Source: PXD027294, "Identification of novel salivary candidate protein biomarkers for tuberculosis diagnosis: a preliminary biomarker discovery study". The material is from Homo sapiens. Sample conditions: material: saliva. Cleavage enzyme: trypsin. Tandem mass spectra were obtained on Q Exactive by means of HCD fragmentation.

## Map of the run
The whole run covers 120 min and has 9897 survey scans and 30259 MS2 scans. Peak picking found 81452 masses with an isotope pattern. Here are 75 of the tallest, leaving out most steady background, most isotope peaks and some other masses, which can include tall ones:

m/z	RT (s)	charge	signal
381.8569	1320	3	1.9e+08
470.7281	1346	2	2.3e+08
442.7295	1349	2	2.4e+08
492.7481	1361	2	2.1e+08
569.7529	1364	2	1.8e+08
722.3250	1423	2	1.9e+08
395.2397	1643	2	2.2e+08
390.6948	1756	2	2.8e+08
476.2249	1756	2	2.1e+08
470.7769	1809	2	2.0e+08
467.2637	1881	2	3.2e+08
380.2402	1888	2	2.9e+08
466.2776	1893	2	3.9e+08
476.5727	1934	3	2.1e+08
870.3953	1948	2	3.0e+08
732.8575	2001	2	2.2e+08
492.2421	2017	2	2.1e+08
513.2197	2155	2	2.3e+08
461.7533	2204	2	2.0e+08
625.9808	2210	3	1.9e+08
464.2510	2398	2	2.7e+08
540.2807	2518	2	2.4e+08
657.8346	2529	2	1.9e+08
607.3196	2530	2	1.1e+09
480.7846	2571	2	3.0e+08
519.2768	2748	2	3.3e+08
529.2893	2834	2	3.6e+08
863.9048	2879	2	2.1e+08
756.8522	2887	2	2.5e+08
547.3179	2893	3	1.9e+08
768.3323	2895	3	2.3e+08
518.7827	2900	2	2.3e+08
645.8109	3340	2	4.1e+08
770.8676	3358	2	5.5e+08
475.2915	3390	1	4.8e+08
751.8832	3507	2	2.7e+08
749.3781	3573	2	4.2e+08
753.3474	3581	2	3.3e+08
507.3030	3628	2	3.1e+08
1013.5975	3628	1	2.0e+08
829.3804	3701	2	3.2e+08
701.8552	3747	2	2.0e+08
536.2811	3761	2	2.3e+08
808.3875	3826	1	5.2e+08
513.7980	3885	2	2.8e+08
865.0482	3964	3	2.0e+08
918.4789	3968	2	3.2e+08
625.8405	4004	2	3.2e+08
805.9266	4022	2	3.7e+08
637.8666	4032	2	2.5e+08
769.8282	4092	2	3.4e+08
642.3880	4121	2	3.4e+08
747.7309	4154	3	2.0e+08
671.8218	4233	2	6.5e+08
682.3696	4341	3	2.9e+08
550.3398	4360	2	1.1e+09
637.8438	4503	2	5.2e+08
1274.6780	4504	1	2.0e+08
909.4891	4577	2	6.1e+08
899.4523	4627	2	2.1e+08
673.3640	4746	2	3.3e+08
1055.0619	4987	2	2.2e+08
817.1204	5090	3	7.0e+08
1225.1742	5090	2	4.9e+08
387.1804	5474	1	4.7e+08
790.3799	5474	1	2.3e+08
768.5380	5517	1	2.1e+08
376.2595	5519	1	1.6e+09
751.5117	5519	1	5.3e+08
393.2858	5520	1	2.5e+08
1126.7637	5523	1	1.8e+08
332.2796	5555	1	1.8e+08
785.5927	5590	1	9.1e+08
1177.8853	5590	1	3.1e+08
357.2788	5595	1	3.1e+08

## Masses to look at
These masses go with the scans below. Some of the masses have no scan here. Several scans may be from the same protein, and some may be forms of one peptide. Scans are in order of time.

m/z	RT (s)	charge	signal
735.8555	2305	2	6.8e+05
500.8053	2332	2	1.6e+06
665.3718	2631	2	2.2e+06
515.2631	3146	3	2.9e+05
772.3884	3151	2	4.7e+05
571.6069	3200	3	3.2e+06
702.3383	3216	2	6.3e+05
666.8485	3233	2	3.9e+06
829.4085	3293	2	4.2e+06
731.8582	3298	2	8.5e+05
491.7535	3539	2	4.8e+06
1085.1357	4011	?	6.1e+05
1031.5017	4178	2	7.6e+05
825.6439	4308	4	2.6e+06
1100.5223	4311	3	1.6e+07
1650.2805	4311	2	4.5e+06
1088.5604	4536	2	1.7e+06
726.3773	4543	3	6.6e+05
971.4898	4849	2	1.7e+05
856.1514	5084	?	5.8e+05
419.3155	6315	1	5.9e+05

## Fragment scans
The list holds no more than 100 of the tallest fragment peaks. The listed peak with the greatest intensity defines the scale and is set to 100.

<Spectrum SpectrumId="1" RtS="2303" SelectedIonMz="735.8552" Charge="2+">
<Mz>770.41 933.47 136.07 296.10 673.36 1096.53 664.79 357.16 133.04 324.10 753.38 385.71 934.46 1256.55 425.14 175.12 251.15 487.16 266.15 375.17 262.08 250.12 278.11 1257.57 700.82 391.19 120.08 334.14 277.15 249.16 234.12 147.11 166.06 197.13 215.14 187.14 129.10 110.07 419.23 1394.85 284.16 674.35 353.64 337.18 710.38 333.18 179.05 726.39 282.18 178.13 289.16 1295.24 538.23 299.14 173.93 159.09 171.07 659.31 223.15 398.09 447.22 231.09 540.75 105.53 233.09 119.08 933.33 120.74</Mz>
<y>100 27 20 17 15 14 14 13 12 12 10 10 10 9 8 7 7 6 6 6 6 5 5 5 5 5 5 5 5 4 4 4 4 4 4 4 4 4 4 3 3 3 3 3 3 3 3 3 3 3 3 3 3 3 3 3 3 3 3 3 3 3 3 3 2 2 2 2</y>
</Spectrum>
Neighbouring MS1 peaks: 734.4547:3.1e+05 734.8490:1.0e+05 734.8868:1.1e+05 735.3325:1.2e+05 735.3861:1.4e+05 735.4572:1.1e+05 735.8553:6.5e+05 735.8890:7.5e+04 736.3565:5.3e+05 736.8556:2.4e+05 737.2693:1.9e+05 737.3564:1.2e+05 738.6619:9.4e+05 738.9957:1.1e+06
Peak assignments: 175.12 y1 | 289.16 y2 | 673.36 y6 | 337.18 y6^2 | 770.41 y7 | 385.71 y7^2 | 933.47 y8 | 1096.53 y9 | 1256.55 y10 | 215.14 b2 | 375.17 b3 | 538.23 b4 | 753.38 y7-17 | 197.13 b2-18 | 357.16 b3-18 | 187.14 a2 | 262.08 internal TC[Carbamidomethyl] | 296.10 internal C[Carbamidomethyl]Y-28 | 324.10 internal C[Carbamidomethyl]Y | 425.14 internal TC[Carbamidomethyl]Y | 487.16 internal C[Carbamidomethyl]YY | 133.04 Imm-C(cam) | 136.07 Imm-Y
Rank 1: ITC[Carbamidomethyl]YYPPTSVNR
Estimated probability: 0.99

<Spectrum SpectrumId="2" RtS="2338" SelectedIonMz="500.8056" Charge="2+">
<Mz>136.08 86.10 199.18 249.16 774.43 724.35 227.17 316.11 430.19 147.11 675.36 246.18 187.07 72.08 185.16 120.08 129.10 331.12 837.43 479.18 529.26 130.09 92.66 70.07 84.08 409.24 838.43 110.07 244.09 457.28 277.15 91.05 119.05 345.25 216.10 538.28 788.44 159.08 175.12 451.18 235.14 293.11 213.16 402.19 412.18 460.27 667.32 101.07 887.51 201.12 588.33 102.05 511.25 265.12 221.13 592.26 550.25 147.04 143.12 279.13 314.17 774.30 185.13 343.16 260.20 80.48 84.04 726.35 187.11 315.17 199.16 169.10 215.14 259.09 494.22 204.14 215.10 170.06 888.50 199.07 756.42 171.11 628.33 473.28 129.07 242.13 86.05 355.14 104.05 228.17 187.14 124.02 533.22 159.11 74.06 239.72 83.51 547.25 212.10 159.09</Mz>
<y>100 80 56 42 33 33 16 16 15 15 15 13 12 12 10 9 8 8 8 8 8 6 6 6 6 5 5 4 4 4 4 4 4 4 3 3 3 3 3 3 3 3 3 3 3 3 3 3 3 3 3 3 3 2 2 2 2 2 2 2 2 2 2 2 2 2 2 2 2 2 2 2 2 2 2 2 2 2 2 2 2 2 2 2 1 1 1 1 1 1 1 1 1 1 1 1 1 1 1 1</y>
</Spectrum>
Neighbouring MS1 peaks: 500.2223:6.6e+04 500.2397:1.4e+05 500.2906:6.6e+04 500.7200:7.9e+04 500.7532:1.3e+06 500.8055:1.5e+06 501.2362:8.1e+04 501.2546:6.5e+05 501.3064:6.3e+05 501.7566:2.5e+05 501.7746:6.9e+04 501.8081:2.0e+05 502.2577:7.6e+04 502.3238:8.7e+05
Peak assignments: 147.11 y1 | 246.18 y2 | 345.25 y3 | 460.27 y4 | 675.36 y6 | 774.43 y7 | 887.51 y8 | 227.17 b2 | 129.10 y1-18 | 130.09 y1-17 | 228.17 y2-18 | 756.42 y7-18 | 199.18 a2 | 314.17 internal DVV | 315.17 internal VSQ | 331.12 internal SQD | 343.16 internal QDV | 430.19 internal VSQD | 72.08 Imm-V | 84.04 Imm-Q-17 | 84.08 Imm-K-17 | 86.10 Imm-L/I | 101.07 Imm-Q
Rank 1: LIVSQDVVK
Estimated probability: 0.99

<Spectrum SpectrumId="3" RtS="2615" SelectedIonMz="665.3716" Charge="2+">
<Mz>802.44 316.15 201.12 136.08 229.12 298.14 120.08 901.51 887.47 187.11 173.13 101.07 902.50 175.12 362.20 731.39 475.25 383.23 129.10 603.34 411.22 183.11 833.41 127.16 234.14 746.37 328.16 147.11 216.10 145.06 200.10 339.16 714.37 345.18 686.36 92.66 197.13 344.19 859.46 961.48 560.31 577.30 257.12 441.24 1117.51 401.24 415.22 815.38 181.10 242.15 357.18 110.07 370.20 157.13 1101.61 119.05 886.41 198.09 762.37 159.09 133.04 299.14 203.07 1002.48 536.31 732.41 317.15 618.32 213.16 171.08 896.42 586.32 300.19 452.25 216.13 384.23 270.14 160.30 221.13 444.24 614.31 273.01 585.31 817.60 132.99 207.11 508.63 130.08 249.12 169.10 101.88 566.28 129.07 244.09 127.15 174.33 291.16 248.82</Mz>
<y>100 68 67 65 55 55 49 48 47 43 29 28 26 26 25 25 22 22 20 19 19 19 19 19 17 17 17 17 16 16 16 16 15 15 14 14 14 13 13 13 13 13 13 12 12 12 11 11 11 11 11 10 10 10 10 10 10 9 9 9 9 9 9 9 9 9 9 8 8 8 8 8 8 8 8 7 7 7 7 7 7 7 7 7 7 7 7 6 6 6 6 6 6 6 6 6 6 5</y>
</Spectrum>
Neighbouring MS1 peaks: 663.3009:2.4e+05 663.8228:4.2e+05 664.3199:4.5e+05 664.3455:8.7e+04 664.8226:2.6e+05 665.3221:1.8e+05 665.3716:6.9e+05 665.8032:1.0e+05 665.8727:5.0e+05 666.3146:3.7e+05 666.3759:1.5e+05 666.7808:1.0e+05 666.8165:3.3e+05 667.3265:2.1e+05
Peak assignments: 147.11 y1 | 234.14 y2 | 362.20 y3 | 603.34 y5 | 731.39 y6 | 802.44 y7 | 901.51 y8 | 1101.61 y10 | 229.12 b2 | 316.15 b3 | 129.10 y1-18 | 130.08 y1-17 | 216.13 y2-18 | 344.19 y3-18 | 345.18 y3-17 | 586.32 y5-17 | 714.37 y6-17 | 298.14 b3-18 | 411.22 b4-18 | 201.12 a2 | 300.19 internal SLV | 328.16 internal AQQ | 370.20 internal QQL | 415.22 internal DSLV | 441.24 internal AQQL | 101.07 Imm-Q
Rank 1: LDSLVAQQLQSK
Estimated probability: 0.99

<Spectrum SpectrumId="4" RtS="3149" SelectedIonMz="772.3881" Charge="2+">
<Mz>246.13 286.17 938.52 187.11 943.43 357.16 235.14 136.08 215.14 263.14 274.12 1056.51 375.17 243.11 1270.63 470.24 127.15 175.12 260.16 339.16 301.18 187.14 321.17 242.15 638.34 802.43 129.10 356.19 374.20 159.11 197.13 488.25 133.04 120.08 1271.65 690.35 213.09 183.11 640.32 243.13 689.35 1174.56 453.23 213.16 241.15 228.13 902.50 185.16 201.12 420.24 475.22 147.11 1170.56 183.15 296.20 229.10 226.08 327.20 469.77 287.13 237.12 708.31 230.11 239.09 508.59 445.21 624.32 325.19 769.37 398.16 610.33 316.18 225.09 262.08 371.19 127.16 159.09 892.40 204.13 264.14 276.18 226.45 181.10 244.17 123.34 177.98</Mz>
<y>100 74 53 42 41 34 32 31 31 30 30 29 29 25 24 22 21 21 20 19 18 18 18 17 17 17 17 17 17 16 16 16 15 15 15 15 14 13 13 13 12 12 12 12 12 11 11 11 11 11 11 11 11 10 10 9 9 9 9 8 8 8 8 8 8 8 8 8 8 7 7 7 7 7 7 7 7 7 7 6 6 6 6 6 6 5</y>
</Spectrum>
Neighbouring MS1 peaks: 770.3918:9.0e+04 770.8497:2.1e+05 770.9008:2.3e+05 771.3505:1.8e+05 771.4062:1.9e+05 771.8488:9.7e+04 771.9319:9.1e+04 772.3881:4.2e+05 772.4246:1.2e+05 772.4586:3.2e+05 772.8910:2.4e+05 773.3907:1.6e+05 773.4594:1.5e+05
Peak assignments: 147.11 y1 | 321.17 y3 | 420.24 y4 | 640.32 y6 | 769.37 y7 | 943.43 y9 | 1056.51 y10 | 1270.63 y12 | 274.12 b2 | 375.17 b3 | 488.25 b4 | 129.10 y1-18 | 357.16 b3-18 | 470.24 b4-18 | 133.04 a1 | 246.13 a2 | 136.08 Imm-Y
Rank 1: C[Carbamidomethyl]ITLISSEGYVSSK
Estimated probability: 0.99

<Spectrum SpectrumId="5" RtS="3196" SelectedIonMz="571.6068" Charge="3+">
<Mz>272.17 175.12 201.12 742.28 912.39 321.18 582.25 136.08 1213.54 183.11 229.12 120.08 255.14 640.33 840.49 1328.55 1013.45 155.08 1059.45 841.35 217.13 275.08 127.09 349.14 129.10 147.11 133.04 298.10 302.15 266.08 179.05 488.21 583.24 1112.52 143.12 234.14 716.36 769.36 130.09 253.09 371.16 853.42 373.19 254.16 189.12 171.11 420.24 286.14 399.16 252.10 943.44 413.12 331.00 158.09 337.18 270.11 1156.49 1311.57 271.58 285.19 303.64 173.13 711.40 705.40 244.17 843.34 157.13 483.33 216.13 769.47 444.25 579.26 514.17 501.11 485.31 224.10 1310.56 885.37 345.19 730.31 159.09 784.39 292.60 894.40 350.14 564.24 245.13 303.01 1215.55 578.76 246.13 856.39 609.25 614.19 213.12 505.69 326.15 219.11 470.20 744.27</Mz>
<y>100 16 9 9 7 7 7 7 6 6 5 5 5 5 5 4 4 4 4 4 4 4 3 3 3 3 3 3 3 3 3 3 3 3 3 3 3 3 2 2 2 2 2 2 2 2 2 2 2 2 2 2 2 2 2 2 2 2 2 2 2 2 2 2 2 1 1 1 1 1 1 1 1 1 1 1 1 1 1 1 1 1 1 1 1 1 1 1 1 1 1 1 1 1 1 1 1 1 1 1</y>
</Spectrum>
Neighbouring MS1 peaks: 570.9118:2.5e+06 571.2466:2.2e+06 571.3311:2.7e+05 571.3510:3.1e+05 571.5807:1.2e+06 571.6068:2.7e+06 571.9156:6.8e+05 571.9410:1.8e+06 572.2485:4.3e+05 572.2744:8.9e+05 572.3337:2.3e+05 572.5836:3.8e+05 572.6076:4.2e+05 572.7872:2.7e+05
Peak assignments: 175.12 y1 | 272.17 y2 | 716.36 y6 | 853.42 y7 | 1013.45 y8 | 1112.52 y9 | 229.12 b2 | 286.14 b3 | 1213.54 b11 | 158.09 y1-17 | 254.16 y2-18 | 255.14 y2-17 | 201.12 a2 | 127.09 internal GP-28 | 143.12 internal AV-28 | 155.08 internal GP | 171.11 internal AV | 217.13 internal PF-28 | 219.11 internal FA | 245.13 internal PF | 253.09 internal HD | 298.10 internal C[Carbamidomethyl]H | 302.15 internal GPF | 373.19 internal GPFA | 413.12 internal C[Carbamidomethyl]HD | 514.17 internal C[Carbamidomethyl]HDT | 120.08 Imm-F | 133.04 Imm-C(cam)
Rank 1: LDGPFAVC[Carbamidomethyl]HDTLDPR
Estimated probability: 0.99

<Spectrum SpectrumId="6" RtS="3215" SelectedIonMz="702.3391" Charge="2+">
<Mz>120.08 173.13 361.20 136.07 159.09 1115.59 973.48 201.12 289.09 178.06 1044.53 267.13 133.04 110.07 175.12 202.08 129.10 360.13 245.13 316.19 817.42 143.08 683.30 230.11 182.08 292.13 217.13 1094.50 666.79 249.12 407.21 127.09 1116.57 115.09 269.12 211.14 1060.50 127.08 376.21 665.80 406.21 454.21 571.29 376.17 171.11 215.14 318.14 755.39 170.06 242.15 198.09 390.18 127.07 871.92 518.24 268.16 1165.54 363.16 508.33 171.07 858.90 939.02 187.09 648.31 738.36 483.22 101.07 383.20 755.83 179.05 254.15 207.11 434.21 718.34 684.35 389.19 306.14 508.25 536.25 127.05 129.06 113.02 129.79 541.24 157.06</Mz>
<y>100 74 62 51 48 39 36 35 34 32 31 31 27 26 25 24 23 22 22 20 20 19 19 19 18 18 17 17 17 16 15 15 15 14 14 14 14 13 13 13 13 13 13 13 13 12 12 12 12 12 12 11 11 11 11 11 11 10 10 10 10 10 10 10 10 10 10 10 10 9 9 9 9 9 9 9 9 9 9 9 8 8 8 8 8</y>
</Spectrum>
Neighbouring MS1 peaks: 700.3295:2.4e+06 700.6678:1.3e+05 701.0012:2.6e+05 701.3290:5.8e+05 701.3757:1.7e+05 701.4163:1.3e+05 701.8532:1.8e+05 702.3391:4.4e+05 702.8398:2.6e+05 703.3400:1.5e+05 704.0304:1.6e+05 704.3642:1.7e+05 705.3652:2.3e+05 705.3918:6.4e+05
Peak assignments: 175.12 y1 | 361.20 y2 | 718.34 y5 | 817.42 y6 | 1044.53 y9 | 1115.59 y10 | 289.09 b2 | 360.13 b3 | 133.04 a1 | 101.07 Imm-Q | 159.09 Imm-W
Rank 1: C[Carbamidomethyl]QAAGVVIEDWR
Estimated probability: 0.99

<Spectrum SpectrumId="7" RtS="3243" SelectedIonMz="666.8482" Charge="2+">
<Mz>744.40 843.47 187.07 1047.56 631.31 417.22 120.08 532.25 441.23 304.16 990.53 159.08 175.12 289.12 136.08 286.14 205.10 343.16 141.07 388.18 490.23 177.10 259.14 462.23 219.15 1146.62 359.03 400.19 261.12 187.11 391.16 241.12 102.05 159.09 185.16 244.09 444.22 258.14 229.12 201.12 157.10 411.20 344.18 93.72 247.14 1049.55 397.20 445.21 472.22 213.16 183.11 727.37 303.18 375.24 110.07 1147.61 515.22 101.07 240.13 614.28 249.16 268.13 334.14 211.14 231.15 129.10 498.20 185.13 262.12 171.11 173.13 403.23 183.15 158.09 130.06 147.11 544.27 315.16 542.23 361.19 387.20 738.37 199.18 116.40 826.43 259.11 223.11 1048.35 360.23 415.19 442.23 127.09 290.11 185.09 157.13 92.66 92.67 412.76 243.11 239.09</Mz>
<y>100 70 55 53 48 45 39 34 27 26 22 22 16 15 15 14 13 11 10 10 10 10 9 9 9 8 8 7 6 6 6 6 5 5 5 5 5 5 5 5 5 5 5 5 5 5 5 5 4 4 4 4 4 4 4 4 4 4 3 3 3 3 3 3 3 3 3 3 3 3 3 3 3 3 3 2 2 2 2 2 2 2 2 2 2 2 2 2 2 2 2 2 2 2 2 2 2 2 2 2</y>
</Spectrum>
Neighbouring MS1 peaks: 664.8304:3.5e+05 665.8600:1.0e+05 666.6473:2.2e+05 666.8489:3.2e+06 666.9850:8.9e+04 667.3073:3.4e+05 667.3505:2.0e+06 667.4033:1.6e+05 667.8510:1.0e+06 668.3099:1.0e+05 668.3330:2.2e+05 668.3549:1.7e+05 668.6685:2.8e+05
Peak assignments: 175.12 y1 | 303.18 y2 | 417.22 y3 | 532.25 y4 | 631.31 y5 | 744.40 y6 | 843.47 y7 | 990.53 y8 | 1047.56 y9 | 1146.62 y10 | 187.07 b2 | 286.14 b3 | 343.16 b4 | 490.23 b5 | 158.09 y1-17 | 400.19 y3-17 | 515.22 y4-17 | 614.28 y5-17 | 727.37 y6-17 | 826.43 y7-17 | 268.13 b3-18 | 472.22 b5-18 | 159.08 a2 | 258.14 a3 | 315.16 a4 | 462.23 a5 | 129.10 internal VG-28 | 157.10 internal VG | 177.10 internal GF-28 | 185.16 internal VL-28 | 201.12 internal EV-28 | 205.10 internal GF | 213.16 internal VL | 219.15 internal FV-28 | 229.12 internal EV | 243.11 internal NQ | 247.14 internal FV | 304.16 internal VGF | 360.23 internal FVL | 403.23 internal VGFV | 442.23 internal LVDN | 101.07 Imm-Q | 102.05 Imm-E | 120.08 Imm-F
Rank 1: GEVGFVLVDNQR
Estimated probability: 0.99

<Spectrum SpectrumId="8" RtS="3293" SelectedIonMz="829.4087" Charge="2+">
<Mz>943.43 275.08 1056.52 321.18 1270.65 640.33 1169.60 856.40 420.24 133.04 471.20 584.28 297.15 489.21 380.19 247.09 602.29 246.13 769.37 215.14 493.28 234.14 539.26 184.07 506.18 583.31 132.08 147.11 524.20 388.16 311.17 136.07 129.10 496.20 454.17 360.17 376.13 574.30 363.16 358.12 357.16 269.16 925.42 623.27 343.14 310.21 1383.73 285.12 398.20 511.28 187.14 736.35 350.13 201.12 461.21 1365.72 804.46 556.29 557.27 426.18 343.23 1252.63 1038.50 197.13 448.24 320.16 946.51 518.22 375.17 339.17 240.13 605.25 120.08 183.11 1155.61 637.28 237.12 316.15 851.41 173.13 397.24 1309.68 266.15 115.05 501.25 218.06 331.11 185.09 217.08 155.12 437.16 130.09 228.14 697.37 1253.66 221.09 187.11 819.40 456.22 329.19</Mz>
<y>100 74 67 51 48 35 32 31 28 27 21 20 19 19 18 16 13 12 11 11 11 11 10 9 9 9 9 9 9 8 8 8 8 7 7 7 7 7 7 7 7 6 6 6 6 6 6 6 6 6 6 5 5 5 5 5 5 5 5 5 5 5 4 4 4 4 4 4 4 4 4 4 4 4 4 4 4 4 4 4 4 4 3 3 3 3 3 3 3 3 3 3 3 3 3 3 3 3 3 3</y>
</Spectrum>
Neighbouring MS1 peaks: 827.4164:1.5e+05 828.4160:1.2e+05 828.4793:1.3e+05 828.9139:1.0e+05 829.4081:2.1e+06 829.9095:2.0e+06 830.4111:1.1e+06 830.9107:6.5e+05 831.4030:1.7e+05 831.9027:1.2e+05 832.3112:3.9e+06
Relative to scan 4, the neutral mass is about 114.04 Da heavier. The peaks in common include that scan's y1, y3, y4, y6, y7, y9, y10 and y12. Moved by the same mass: scan 4's b2 to 388.16 (b4 here), b3 to 489.21 (b5 here), b4 to 602.29 (b6 here).
Peak assignments: 147.11 y1 | 234.14 y2 | 321.18 y3 | 420.24 y4 | 583.31 y5 | 640.33 y6 | 769.37 y7 | 856.40 y8 | 943.43 y9 | 1056.52 y10 | 1169.60 y11 | 1270.65 y12 | 1383.73 y13 | 115.05 b2 | 275.08 b3 | 388.16 b4 | 489.21 b5 | 602.29 b6 | 129.10 y1-18 | 130.09 y1-17 | 925.42 y9-18 | 1038.50 y10-18 | 1252.63 y12-18 | 1365.72 y13-18 | 471.20 b5-18 | 584.28 b6-18 | 697.37 b7-18 | 247.09 a3 | 360.17 a4 | 461.21 a5 | 574.30 a6 | 173.13 internal IS-28 | 183.11 internal IS-18 | 187.11 internal VS | 187.14 internal IT-28 | 197.13 internal IT-18 | 201.12 internal IS | 215.14 internal IT | 217.08 internal SE | 218.06 internal GC[Carbamidomethyl] | 221.09 internal GY | 320.16 internal GYV | 350.13 internal EGY | 357.16 internal C[Carbamidomethyl]IT-18 | 375.17 internal C[Carbamidomethyl]IT | 437.16 internal SEGY | 133.04 Imm-C(cam) | 136.07 Imm-Y
Rank 1: GGC[Carbamidomethyl]ITLISSEGYVSSK
Estimated probability: 0.99

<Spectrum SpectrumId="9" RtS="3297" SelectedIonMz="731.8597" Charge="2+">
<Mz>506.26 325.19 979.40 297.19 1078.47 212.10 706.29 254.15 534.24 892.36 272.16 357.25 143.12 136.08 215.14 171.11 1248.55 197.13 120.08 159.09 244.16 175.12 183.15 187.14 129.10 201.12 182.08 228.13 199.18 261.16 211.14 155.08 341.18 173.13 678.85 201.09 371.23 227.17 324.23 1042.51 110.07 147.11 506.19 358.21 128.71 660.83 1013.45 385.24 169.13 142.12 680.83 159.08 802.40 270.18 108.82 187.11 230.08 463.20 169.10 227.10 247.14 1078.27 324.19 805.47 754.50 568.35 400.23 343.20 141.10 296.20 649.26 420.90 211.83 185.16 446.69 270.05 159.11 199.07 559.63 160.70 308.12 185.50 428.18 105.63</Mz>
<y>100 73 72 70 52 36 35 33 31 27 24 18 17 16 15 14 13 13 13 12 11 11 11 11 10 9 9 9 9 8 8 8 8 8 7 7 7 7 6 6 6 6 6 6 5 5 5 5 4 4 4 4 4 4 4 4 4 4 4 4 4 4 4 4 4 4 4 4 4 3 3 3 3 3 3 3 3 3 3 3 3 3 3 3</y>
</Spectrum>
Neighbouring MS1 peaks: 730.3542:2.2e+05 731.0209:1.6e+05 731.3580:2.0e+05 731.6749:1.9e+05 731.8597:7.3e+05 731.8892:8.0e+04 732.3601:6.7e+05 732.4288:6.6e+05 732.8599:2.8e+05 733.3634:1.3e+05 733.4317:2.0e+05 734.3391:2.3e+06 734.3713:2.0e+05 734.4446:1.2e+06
Peak assignments: 175.12 y1 | 463.20 y4 | 534.24 y5 | 649.26 y6 | 706.29 y7 | 892.36 y8 | 446.69 y8^2 | 979.40 y9 | 1078.47 y10 | 1248.55 y12 | 215.14 b2 | 272.16 b3 | 385.24 b4 | 197.13 b2-18 | 254.15 b3-18 | 187.14 a2 | 244.16 a3 | 357.25 a4 | 270.18 internal GIV | 371.23 internal TGIV | 159.09 Imm-W
Rank 1: LTGIVSWGDAC[Carbamidomethyl]GAR
Estimated probability: 0.99

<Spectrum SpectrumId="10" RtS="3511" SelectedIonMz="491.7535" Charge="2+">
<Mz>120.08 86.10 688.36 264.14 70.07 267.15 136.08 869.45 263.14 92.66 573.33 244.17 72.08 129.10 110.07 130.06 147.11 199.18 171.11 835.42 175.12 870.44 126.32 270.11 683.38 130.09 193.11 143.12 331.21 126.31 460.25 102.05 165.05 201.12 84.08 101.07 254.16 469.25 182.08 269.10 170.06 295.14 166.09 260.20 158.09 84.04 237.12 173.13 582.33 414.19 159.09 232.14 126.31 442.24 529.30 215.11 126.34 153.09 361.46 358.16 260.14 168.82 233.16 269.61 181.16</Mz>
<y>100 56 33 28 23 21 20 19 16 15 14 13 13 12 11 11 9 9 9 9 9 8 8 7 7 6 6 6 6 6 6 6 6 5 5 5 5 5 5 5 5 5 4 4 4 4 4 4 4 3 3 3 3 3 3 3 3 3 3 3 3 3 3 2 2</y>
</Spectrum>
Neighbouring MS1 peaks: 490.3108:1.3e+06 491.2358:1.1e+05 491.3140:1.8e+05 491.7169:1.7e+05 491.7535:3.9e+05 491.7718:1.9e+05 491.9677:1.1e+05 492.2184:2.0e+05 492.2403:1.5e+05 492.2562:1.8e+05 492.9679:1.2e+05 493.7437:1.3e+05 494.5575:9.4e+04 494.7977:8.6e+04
Peak assignments: 175.12 y1 | 232.14 y2 | 331.21 y3 | 460.25 y4 | 573.33 y5 | 688.36 y6 | 835.42 y7 | 295.14 b2 | 158.09 y1-17 | 215.11 y2-17 | 442.24 y4-18 | 267.15 a2 | 358.16 internal DIE | 72.08 Imm-V | 84.04 Imm-E-18 | 86.10 Imm-L/I | 102.05 Imm-E | 120.08 Imm-F
Rank 1: FFDIEVGR
Estimated probability: 0.99

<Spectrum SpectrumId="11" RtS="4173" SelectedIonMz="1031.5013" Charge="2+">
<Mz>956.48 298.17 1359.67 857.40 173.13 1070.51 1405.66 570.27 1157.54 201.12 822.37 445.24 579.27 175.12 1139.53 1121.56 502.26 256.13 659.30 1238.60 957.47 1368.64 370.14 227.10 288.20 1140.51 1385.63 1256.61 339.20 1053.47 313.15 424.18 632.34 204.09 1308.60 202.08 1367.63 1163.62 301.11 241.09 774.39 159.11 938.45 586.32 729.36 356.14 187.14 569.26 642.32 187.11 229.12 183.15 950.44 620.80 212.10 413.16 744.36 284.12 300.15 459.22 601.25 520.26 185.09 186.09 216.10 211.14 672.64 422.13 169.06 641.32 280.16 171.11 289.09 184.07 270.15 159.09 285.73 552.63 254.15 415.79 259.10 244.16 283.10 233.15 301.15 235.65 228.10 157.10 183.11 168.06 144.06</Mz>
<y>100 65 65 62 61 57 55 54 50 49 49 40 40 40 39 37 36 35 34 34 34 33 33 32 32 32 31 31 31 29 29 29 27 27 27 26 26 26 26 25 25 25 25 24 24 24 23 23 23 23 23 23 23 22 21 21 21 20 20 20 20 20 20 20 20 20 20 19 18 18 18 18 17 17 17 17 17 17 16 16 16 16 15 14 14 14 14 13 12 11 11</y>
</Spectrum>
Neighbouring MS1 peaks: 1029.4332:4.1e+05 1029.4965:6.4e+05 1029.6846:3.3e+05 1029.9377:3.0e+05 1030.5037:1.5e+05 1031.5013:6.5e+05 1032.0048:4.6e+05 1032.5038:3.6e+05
Peak assignments: 233.15 y2 | 185.09 b2 | 298.17 b3 | 445.24 b4 | 502.26 b5 | 857.40 b8 | 956.48 b9 | 1070.51 b10 | 1157.54 b11 | 1256.61 b12 | 280.16 b3-18 | 938.45 b9-18 | 1139.53 b11-18 | 1140.51 b11-17 | 1238.60 b12-18 | 1367.63 b13-18 | 1368.64 b13-17 | 157.10 a2 | 241.09 internal GNS-18 | 259.10 internal GNS | 284.12 internal GPE | 301.11 internal EGN | 301.15 internal VNS | 356.14 internal PEE | 413.16 internal GPEE | 569.26 internal PEEVN
Rank 1: SPIFGPEEVNSVEGNSVSIT
Estimated probability: 0.99

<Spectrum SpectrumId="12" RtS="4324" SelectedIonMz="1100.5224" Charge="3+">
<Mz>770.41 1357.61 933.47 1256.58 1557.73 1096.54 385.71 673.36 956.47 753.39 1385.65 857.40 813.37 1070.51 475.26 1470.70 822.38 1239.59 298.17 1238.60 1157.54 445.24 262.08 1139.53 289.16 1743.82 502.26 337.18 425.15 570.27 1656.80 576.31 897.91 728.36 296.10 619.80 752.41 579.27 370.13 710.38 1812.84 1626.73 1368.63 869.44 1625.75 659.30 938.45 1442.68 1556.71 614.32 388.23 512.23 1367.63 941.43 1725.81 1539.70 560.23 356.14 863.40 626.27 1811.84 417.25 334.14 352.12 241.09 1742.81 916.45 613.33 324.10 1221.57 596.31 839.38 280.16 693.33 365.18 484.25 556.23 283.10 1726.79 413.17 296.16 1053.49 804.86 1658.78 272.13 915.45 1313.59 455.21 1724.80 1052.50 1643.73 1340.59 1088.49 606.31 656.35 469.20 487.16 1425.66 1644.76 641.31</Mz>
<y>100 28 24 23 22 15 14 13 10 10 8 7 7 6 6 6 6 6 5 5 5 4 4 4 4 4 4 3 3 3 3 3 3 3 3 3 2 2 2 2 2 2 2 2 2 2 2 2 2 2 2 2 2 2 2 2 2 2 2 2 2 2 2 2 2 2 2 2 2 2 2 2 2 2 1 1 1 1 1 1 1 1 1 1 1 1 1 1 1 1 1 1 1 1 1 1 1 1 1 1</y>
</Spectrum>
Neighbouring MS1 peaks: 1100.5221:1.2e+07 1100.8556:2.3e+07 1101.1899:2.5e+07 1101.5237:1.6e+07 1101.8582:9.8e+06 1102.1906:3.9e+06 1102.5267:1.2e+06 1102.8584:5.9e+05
Compared with scan 11, the neutral mass is about 1237.56 Da heavier. The peaks in common include scan 11's b3, b4, b5, b8, b9, b10 and b11. Moved by the same mass: scan 11's y2 to 1470.70 (y12 here).
Peak assignments: 289.16 y2 | 388.23 y3 | 475.26 y4 | 576.31 y5 | 673.36 y6 | 337.18 y6^2 | 770.41 y7 | 385.71 y7^2 | 933.47 y8 | 1096.54 y9 | 1357.61 y11 | 1470.70 y12 | 1557.73 y13 | 1656.80 y14 | 1743.82 y15 | 298.17 b3 | 445.24 b4 | 502.26 b5 | 728.36 b7 | 857.40 b8 | 956.47 b9 | 1070.51 b10 | 1157.54 b11 | 1385.65 b13 | 1442.68 b14 | 1556.71 b15 | 1742.81 b17 | 272.13 y2-17 | 752.41 y7-18 | 753.39 y7-17 | 916.45 y8-17 | 1340.59 y11-17 | 1726.79 y15-17 | 863.40 y15-18^2 | 280.16 b3-18 | 484.25 b5-18 | 1052.50 b10-18 | 1053.49 b10-17 | 1139.53 b11-18 | 1238.60 b12-18 | 1239.59 b12-17 | 1367.63 b13-18 | 1368.63 b13-17 | 1425.66 b14-17 | 1539.70 b15-17 | 1625.75 b16-18 | 1626.73 b16-17 | 1724.80 b17-18 | 1811.84 b18-18 | 417.25 a4 | 262.08 internal TC[Carbamidomethyl] | 296.10 internal C[Carbamidomethyl]Y-28 | 296.16 internal PPT | 324.10 internal C[Carbamidomethyl]Y | 356.14 internal PEE | 413.17 internal GPEE | 425.15 internal TC[Carbamidomethyl]Y | 455.21 internal PEEV | 596.31 internal PPTSVN | 1725.81 b17-18 M+1 | 1812.84 b18-18 M+1
Rank 1: SPIFGPEEVNSVEGNSVSITC[Carbamidomethyl]YYPPTSVNR
Estimated probability: 0.99

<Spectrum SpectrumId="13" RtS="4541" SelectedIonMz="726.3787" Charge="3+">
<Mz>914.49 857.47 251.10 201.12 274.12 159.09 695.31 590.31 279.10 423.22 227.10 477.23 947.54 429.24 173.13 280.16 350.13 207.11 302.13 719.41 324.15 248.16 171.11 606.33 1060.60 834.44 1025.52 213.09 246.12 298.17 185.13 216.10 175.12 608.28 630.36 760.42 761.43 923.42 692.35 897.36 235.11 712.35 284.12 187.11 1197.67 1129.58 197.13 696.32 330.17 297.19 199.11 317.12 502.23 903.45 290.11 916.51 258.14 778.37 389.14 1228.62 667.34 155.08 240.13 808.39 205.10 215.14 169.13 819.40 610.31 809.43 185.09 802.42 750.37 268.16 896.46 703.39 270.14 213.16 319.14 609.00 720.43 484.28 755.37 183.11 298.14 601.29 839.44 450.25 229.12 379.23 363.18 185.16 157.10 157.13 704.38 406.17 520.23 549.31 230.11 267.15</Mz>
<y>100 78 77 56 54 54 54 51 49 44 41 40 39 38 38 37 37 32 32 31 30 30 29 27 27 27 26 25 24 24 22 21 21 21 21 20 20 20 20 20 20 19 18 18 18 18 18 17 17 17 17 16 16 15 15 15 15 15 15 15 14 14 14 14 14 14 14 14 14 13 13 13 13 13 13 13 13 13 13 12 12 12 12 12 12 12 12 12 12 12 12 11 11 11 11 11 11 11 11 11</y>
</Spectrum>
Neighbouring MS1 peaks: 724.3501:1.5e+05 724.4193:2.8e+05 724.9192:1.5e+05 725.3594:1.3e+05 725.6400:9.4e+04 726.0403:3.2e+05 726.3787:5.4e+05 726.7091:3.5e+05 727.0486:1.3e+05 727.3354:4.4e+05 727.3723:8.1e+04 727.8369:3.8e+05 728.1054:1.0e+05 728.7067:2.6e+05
Peak assignments: 248.16 y2 | 363.18 y3 | 477.23 y4 | 590.31 y5 | 703.39 y6 | 760.42 y7 | 857.47 y8 | 429.24 y8^2 | 914.49 y9 | 1129.58 y11 | 171.11 b2 | 258.14 b3 | 520.23 b5 | 230.11 y4-18^2 | 839.44 y8-18 | 1025.52 y10-17 | 240.13 b3-18 | 502.23 b5-18 | 601.29 b6-18 | 268.16 internal PGL | 284.12 internal DVS-18 | 302.13 internal DVS | 330.17 internal SLE | 350.13 internal SFD
Rank 1: GLSFDVSLEVSQGPGLLNDTK with an M+1 precursor
Estimated probability: 0.99

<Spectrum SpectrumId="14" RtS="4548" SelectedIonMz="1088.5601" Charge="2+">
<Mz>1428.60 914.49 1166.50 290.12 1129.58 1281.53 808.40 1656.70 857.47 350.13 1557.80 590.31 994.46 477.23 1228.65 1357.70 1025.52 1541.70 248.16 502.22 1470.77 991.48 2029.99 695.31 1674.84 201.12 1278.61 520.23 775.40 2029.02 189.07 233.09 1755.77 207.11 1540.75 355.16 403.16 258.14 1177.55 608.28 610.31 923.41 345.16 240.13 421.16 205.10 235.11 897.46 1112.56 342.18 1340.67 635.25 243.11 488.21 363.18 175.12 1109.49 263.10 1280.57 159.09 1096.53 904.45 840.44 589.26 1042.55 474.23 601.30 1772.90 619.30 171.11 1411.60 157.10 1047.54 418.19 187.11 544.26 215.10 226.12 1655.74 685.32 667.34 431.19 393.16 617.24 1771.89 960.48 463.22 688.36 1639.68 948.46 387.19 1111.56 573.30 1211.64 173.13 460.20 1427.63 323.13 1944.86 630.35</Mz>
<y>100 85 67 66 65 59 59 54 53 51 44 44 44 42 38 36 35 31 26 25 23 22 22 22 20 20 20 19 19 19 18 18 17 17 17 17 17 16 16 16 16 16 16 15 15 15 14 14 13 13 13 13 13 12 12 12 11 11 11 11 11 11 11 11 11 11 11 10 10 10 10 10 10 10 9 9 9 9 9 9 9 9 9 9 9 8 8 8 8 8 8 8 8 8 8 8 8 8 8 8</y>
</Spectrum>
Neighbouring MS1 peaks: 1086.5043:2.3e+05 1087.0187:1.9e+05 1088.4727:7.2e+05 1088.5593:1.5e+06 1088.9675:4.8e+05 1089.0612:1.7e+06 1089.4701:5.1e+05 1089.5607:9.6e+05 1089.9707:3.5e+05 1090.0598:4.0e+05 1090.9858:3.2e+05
Peak assignments: 248.16 y2 | 363.18 y3 | 477.23 y4 | 590.31 y5 | 857.47 y8 | 914.49 y9 | 1042.55 y10 | 1129.58 y11 | 1228.65 y12 | 1357.70 y13 | 1470.77 y14 | 1557.80 y15 | 1771.89 y17 | 171.11 b2 | 258.14 b3 | 520.23 b5 | 619.30 b6 | 948.46 b9 | 1047.54 b10 | 2029.99 b20 | 460.20 y4-17 | 573.30 y5-17 | 840.44 y8-17 | 897.46 y9-17 | 1025.52 y10-17 | 1111.56 y11-18 | 1112.56 y11-17 | 1211.64 y12-17 | 1340.67 y13-17 | 240.13 b3-18 | 387.19 b4-18 | 502.22 b5-18 | 601.30 b6-18 | 350.13 internal SFD | 463.22 internal LSFD | 610.31 internal PGLLND | 1772.90 y17 M+1
Rank 1: GLSFDVSLEVSQGPGLLNDTK
Estimated probability: 0.99

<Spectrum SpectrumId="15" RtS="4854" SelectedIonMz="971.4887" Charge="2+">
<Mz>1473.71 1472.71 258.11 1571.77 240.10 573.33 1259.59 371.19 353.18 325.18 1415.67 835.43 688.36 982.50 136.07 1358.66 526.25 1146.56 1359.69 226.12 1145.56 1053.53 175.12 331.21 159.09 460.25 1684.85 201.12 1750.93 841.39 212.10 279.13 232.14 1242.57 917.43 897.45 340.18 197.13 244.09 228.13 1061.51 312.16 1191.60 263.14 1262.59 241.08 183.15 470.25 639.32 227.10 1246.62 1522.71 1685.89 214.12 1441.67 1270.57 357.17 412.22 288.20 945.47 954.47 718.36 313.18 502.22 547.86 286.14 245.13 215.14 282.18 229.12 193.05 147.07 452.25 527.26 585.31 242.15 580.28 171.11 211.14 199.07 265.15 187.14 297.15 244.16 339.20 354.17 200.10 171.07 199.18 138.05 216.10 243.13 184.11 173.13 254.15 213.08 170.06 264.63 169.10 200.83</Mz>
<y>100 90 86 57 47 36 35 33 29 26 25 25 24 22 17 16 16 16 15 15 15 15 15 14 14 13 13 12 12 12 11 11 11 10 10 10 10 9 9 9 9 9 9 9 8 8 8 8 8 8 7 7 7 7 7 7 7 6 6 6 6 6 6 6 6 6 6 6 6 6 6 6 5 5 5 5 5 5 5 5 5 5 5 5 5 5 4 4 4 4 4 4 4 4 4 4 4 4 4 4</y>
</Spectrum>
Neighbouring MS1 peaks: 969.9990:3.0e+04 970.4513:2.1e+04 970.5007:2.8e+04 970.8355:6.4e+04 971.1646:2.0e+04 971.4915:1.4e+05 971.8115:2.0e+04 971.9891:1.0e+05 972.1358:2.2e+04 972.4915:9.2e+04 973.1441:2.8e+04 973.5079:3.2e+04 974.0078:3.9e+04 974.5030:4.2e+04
Compared with scan 10, this peptide measures about 959.47 Da heavier. The peaks in common include that scan's y1, y2, y3, y4, y5, y6 and y7.
Peak assignments: 175.12 y1 | 232.14 y2 | 331.21 y3 | 460.25 y4 | 573.33 y5 | 688.36 y6 | 835.43 y7 | 982.50 y8 | 1145.56 y9 | 1259.59 y10 | 1358.66 y11 | 1415.67 y12 | 1472.71 y13 | 1571.77 y14 | 1684.85 y15 | 258.11 b2 | 371.19 b3 | 470.25 b4 | 1242.57 y10-17 | 240.10 b2-18 | 241.08 b2-17 | 353.18 b3-18 | 452.25 b4-18 | 201.12 internal DI-28 | 214.12 internal VN | 215.14 internal IE-28 | 229.12 internal DI | 242.15 internal QI | 243.13 internal IE | 286.14 internal EVG | 313.18 internal VGGV | 136.07 Imm-Y | 1146.56 y9 M+1 | 1473.71 y13 M+1
Rank 1: EQIVGGVNYFFDIEVGR
Estimated probability: 0.99

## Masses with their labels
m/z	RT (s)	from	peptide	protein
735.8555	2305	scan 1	ITC[Carbamidomethyl]YYPPTSVNR	PIGR
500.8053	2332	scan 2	LIVSQDVVK	BPIFB1
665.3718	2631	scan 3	LDSLVAQQLQSK	FCGBP
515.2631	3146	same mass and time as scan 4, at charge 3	C[Carbamidomethyl]ITLISSEGYVSSK	PIGR
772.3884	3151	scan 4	C[Carbamidomethyl]ITLISSEGYVSSK	PIGR
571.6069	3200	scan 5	LDGPFAVC[Carbamidomethyl]HDTLDPR	FCGBP
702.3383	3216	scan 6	C[Carbamidomethyl]QAAGVVIEDWR	FCGBP
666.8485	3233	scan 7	GEVGFVLVDNQR	FCGBP
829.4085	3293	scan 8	GGC[Carbamidomethyl]ITLISSEGYVSSK	PIGR
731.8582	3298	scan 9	LTGIVSWGDAC[Carbamidomethyl]GAR	PRSS8
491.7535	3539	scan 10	FFDIEVGR	CST2
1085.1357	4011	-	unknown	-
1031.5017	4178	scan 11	SPIFGPEEVNSVEGNSVSIT	PIGR
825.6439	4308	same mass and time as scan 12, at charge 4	SPIFGPEEVNSVEGNSVSITC[Carbamidomethyl]YYPPTSVNR	PIGR
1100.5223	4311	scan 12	SPIFGPEEVNSVEGNSVSITC[Carbamidomethyl]YYPPTSVNR	PIGR
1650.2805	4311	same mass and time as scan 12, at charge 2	SPIFGPEEVNSVEGNSVSITC[Carbamidomethyl]YYPPTSVNR	PIGR
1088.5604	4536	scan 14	GLSFDVSLEVSQGPGLLNDTK	PIGR
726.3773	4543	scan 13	GLSFDVSLEVSQGPGLLNDTK with an M+1 precursor	PIGR
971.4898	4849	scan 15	EQIVGGVNYFFDIEVGR	CST2
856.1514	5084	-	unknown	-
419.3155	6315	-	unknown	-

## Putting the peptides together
- Scans 1, 4, 8, 11, 12, 13 and 14: 6 peptides of Polymeric immunoglobulin receptor (PIGR, P01833). These scans cover residues 20-49, 62-77 and 118-138 of its 764 residues.
- Scans 3, 5, 6 and 7: 4 peptides of IgGFc-binding protein (FCGBP, Q9Y6R7). These scans cover residues 545-556, 680-694, 1051-1062 and 1930-1941 of its 5405 residues.
- Scans 10 and 15: 2 peptides of Cystatin-SA (CST2, P09228). These scans cover residues 75-91 of its 141 residues.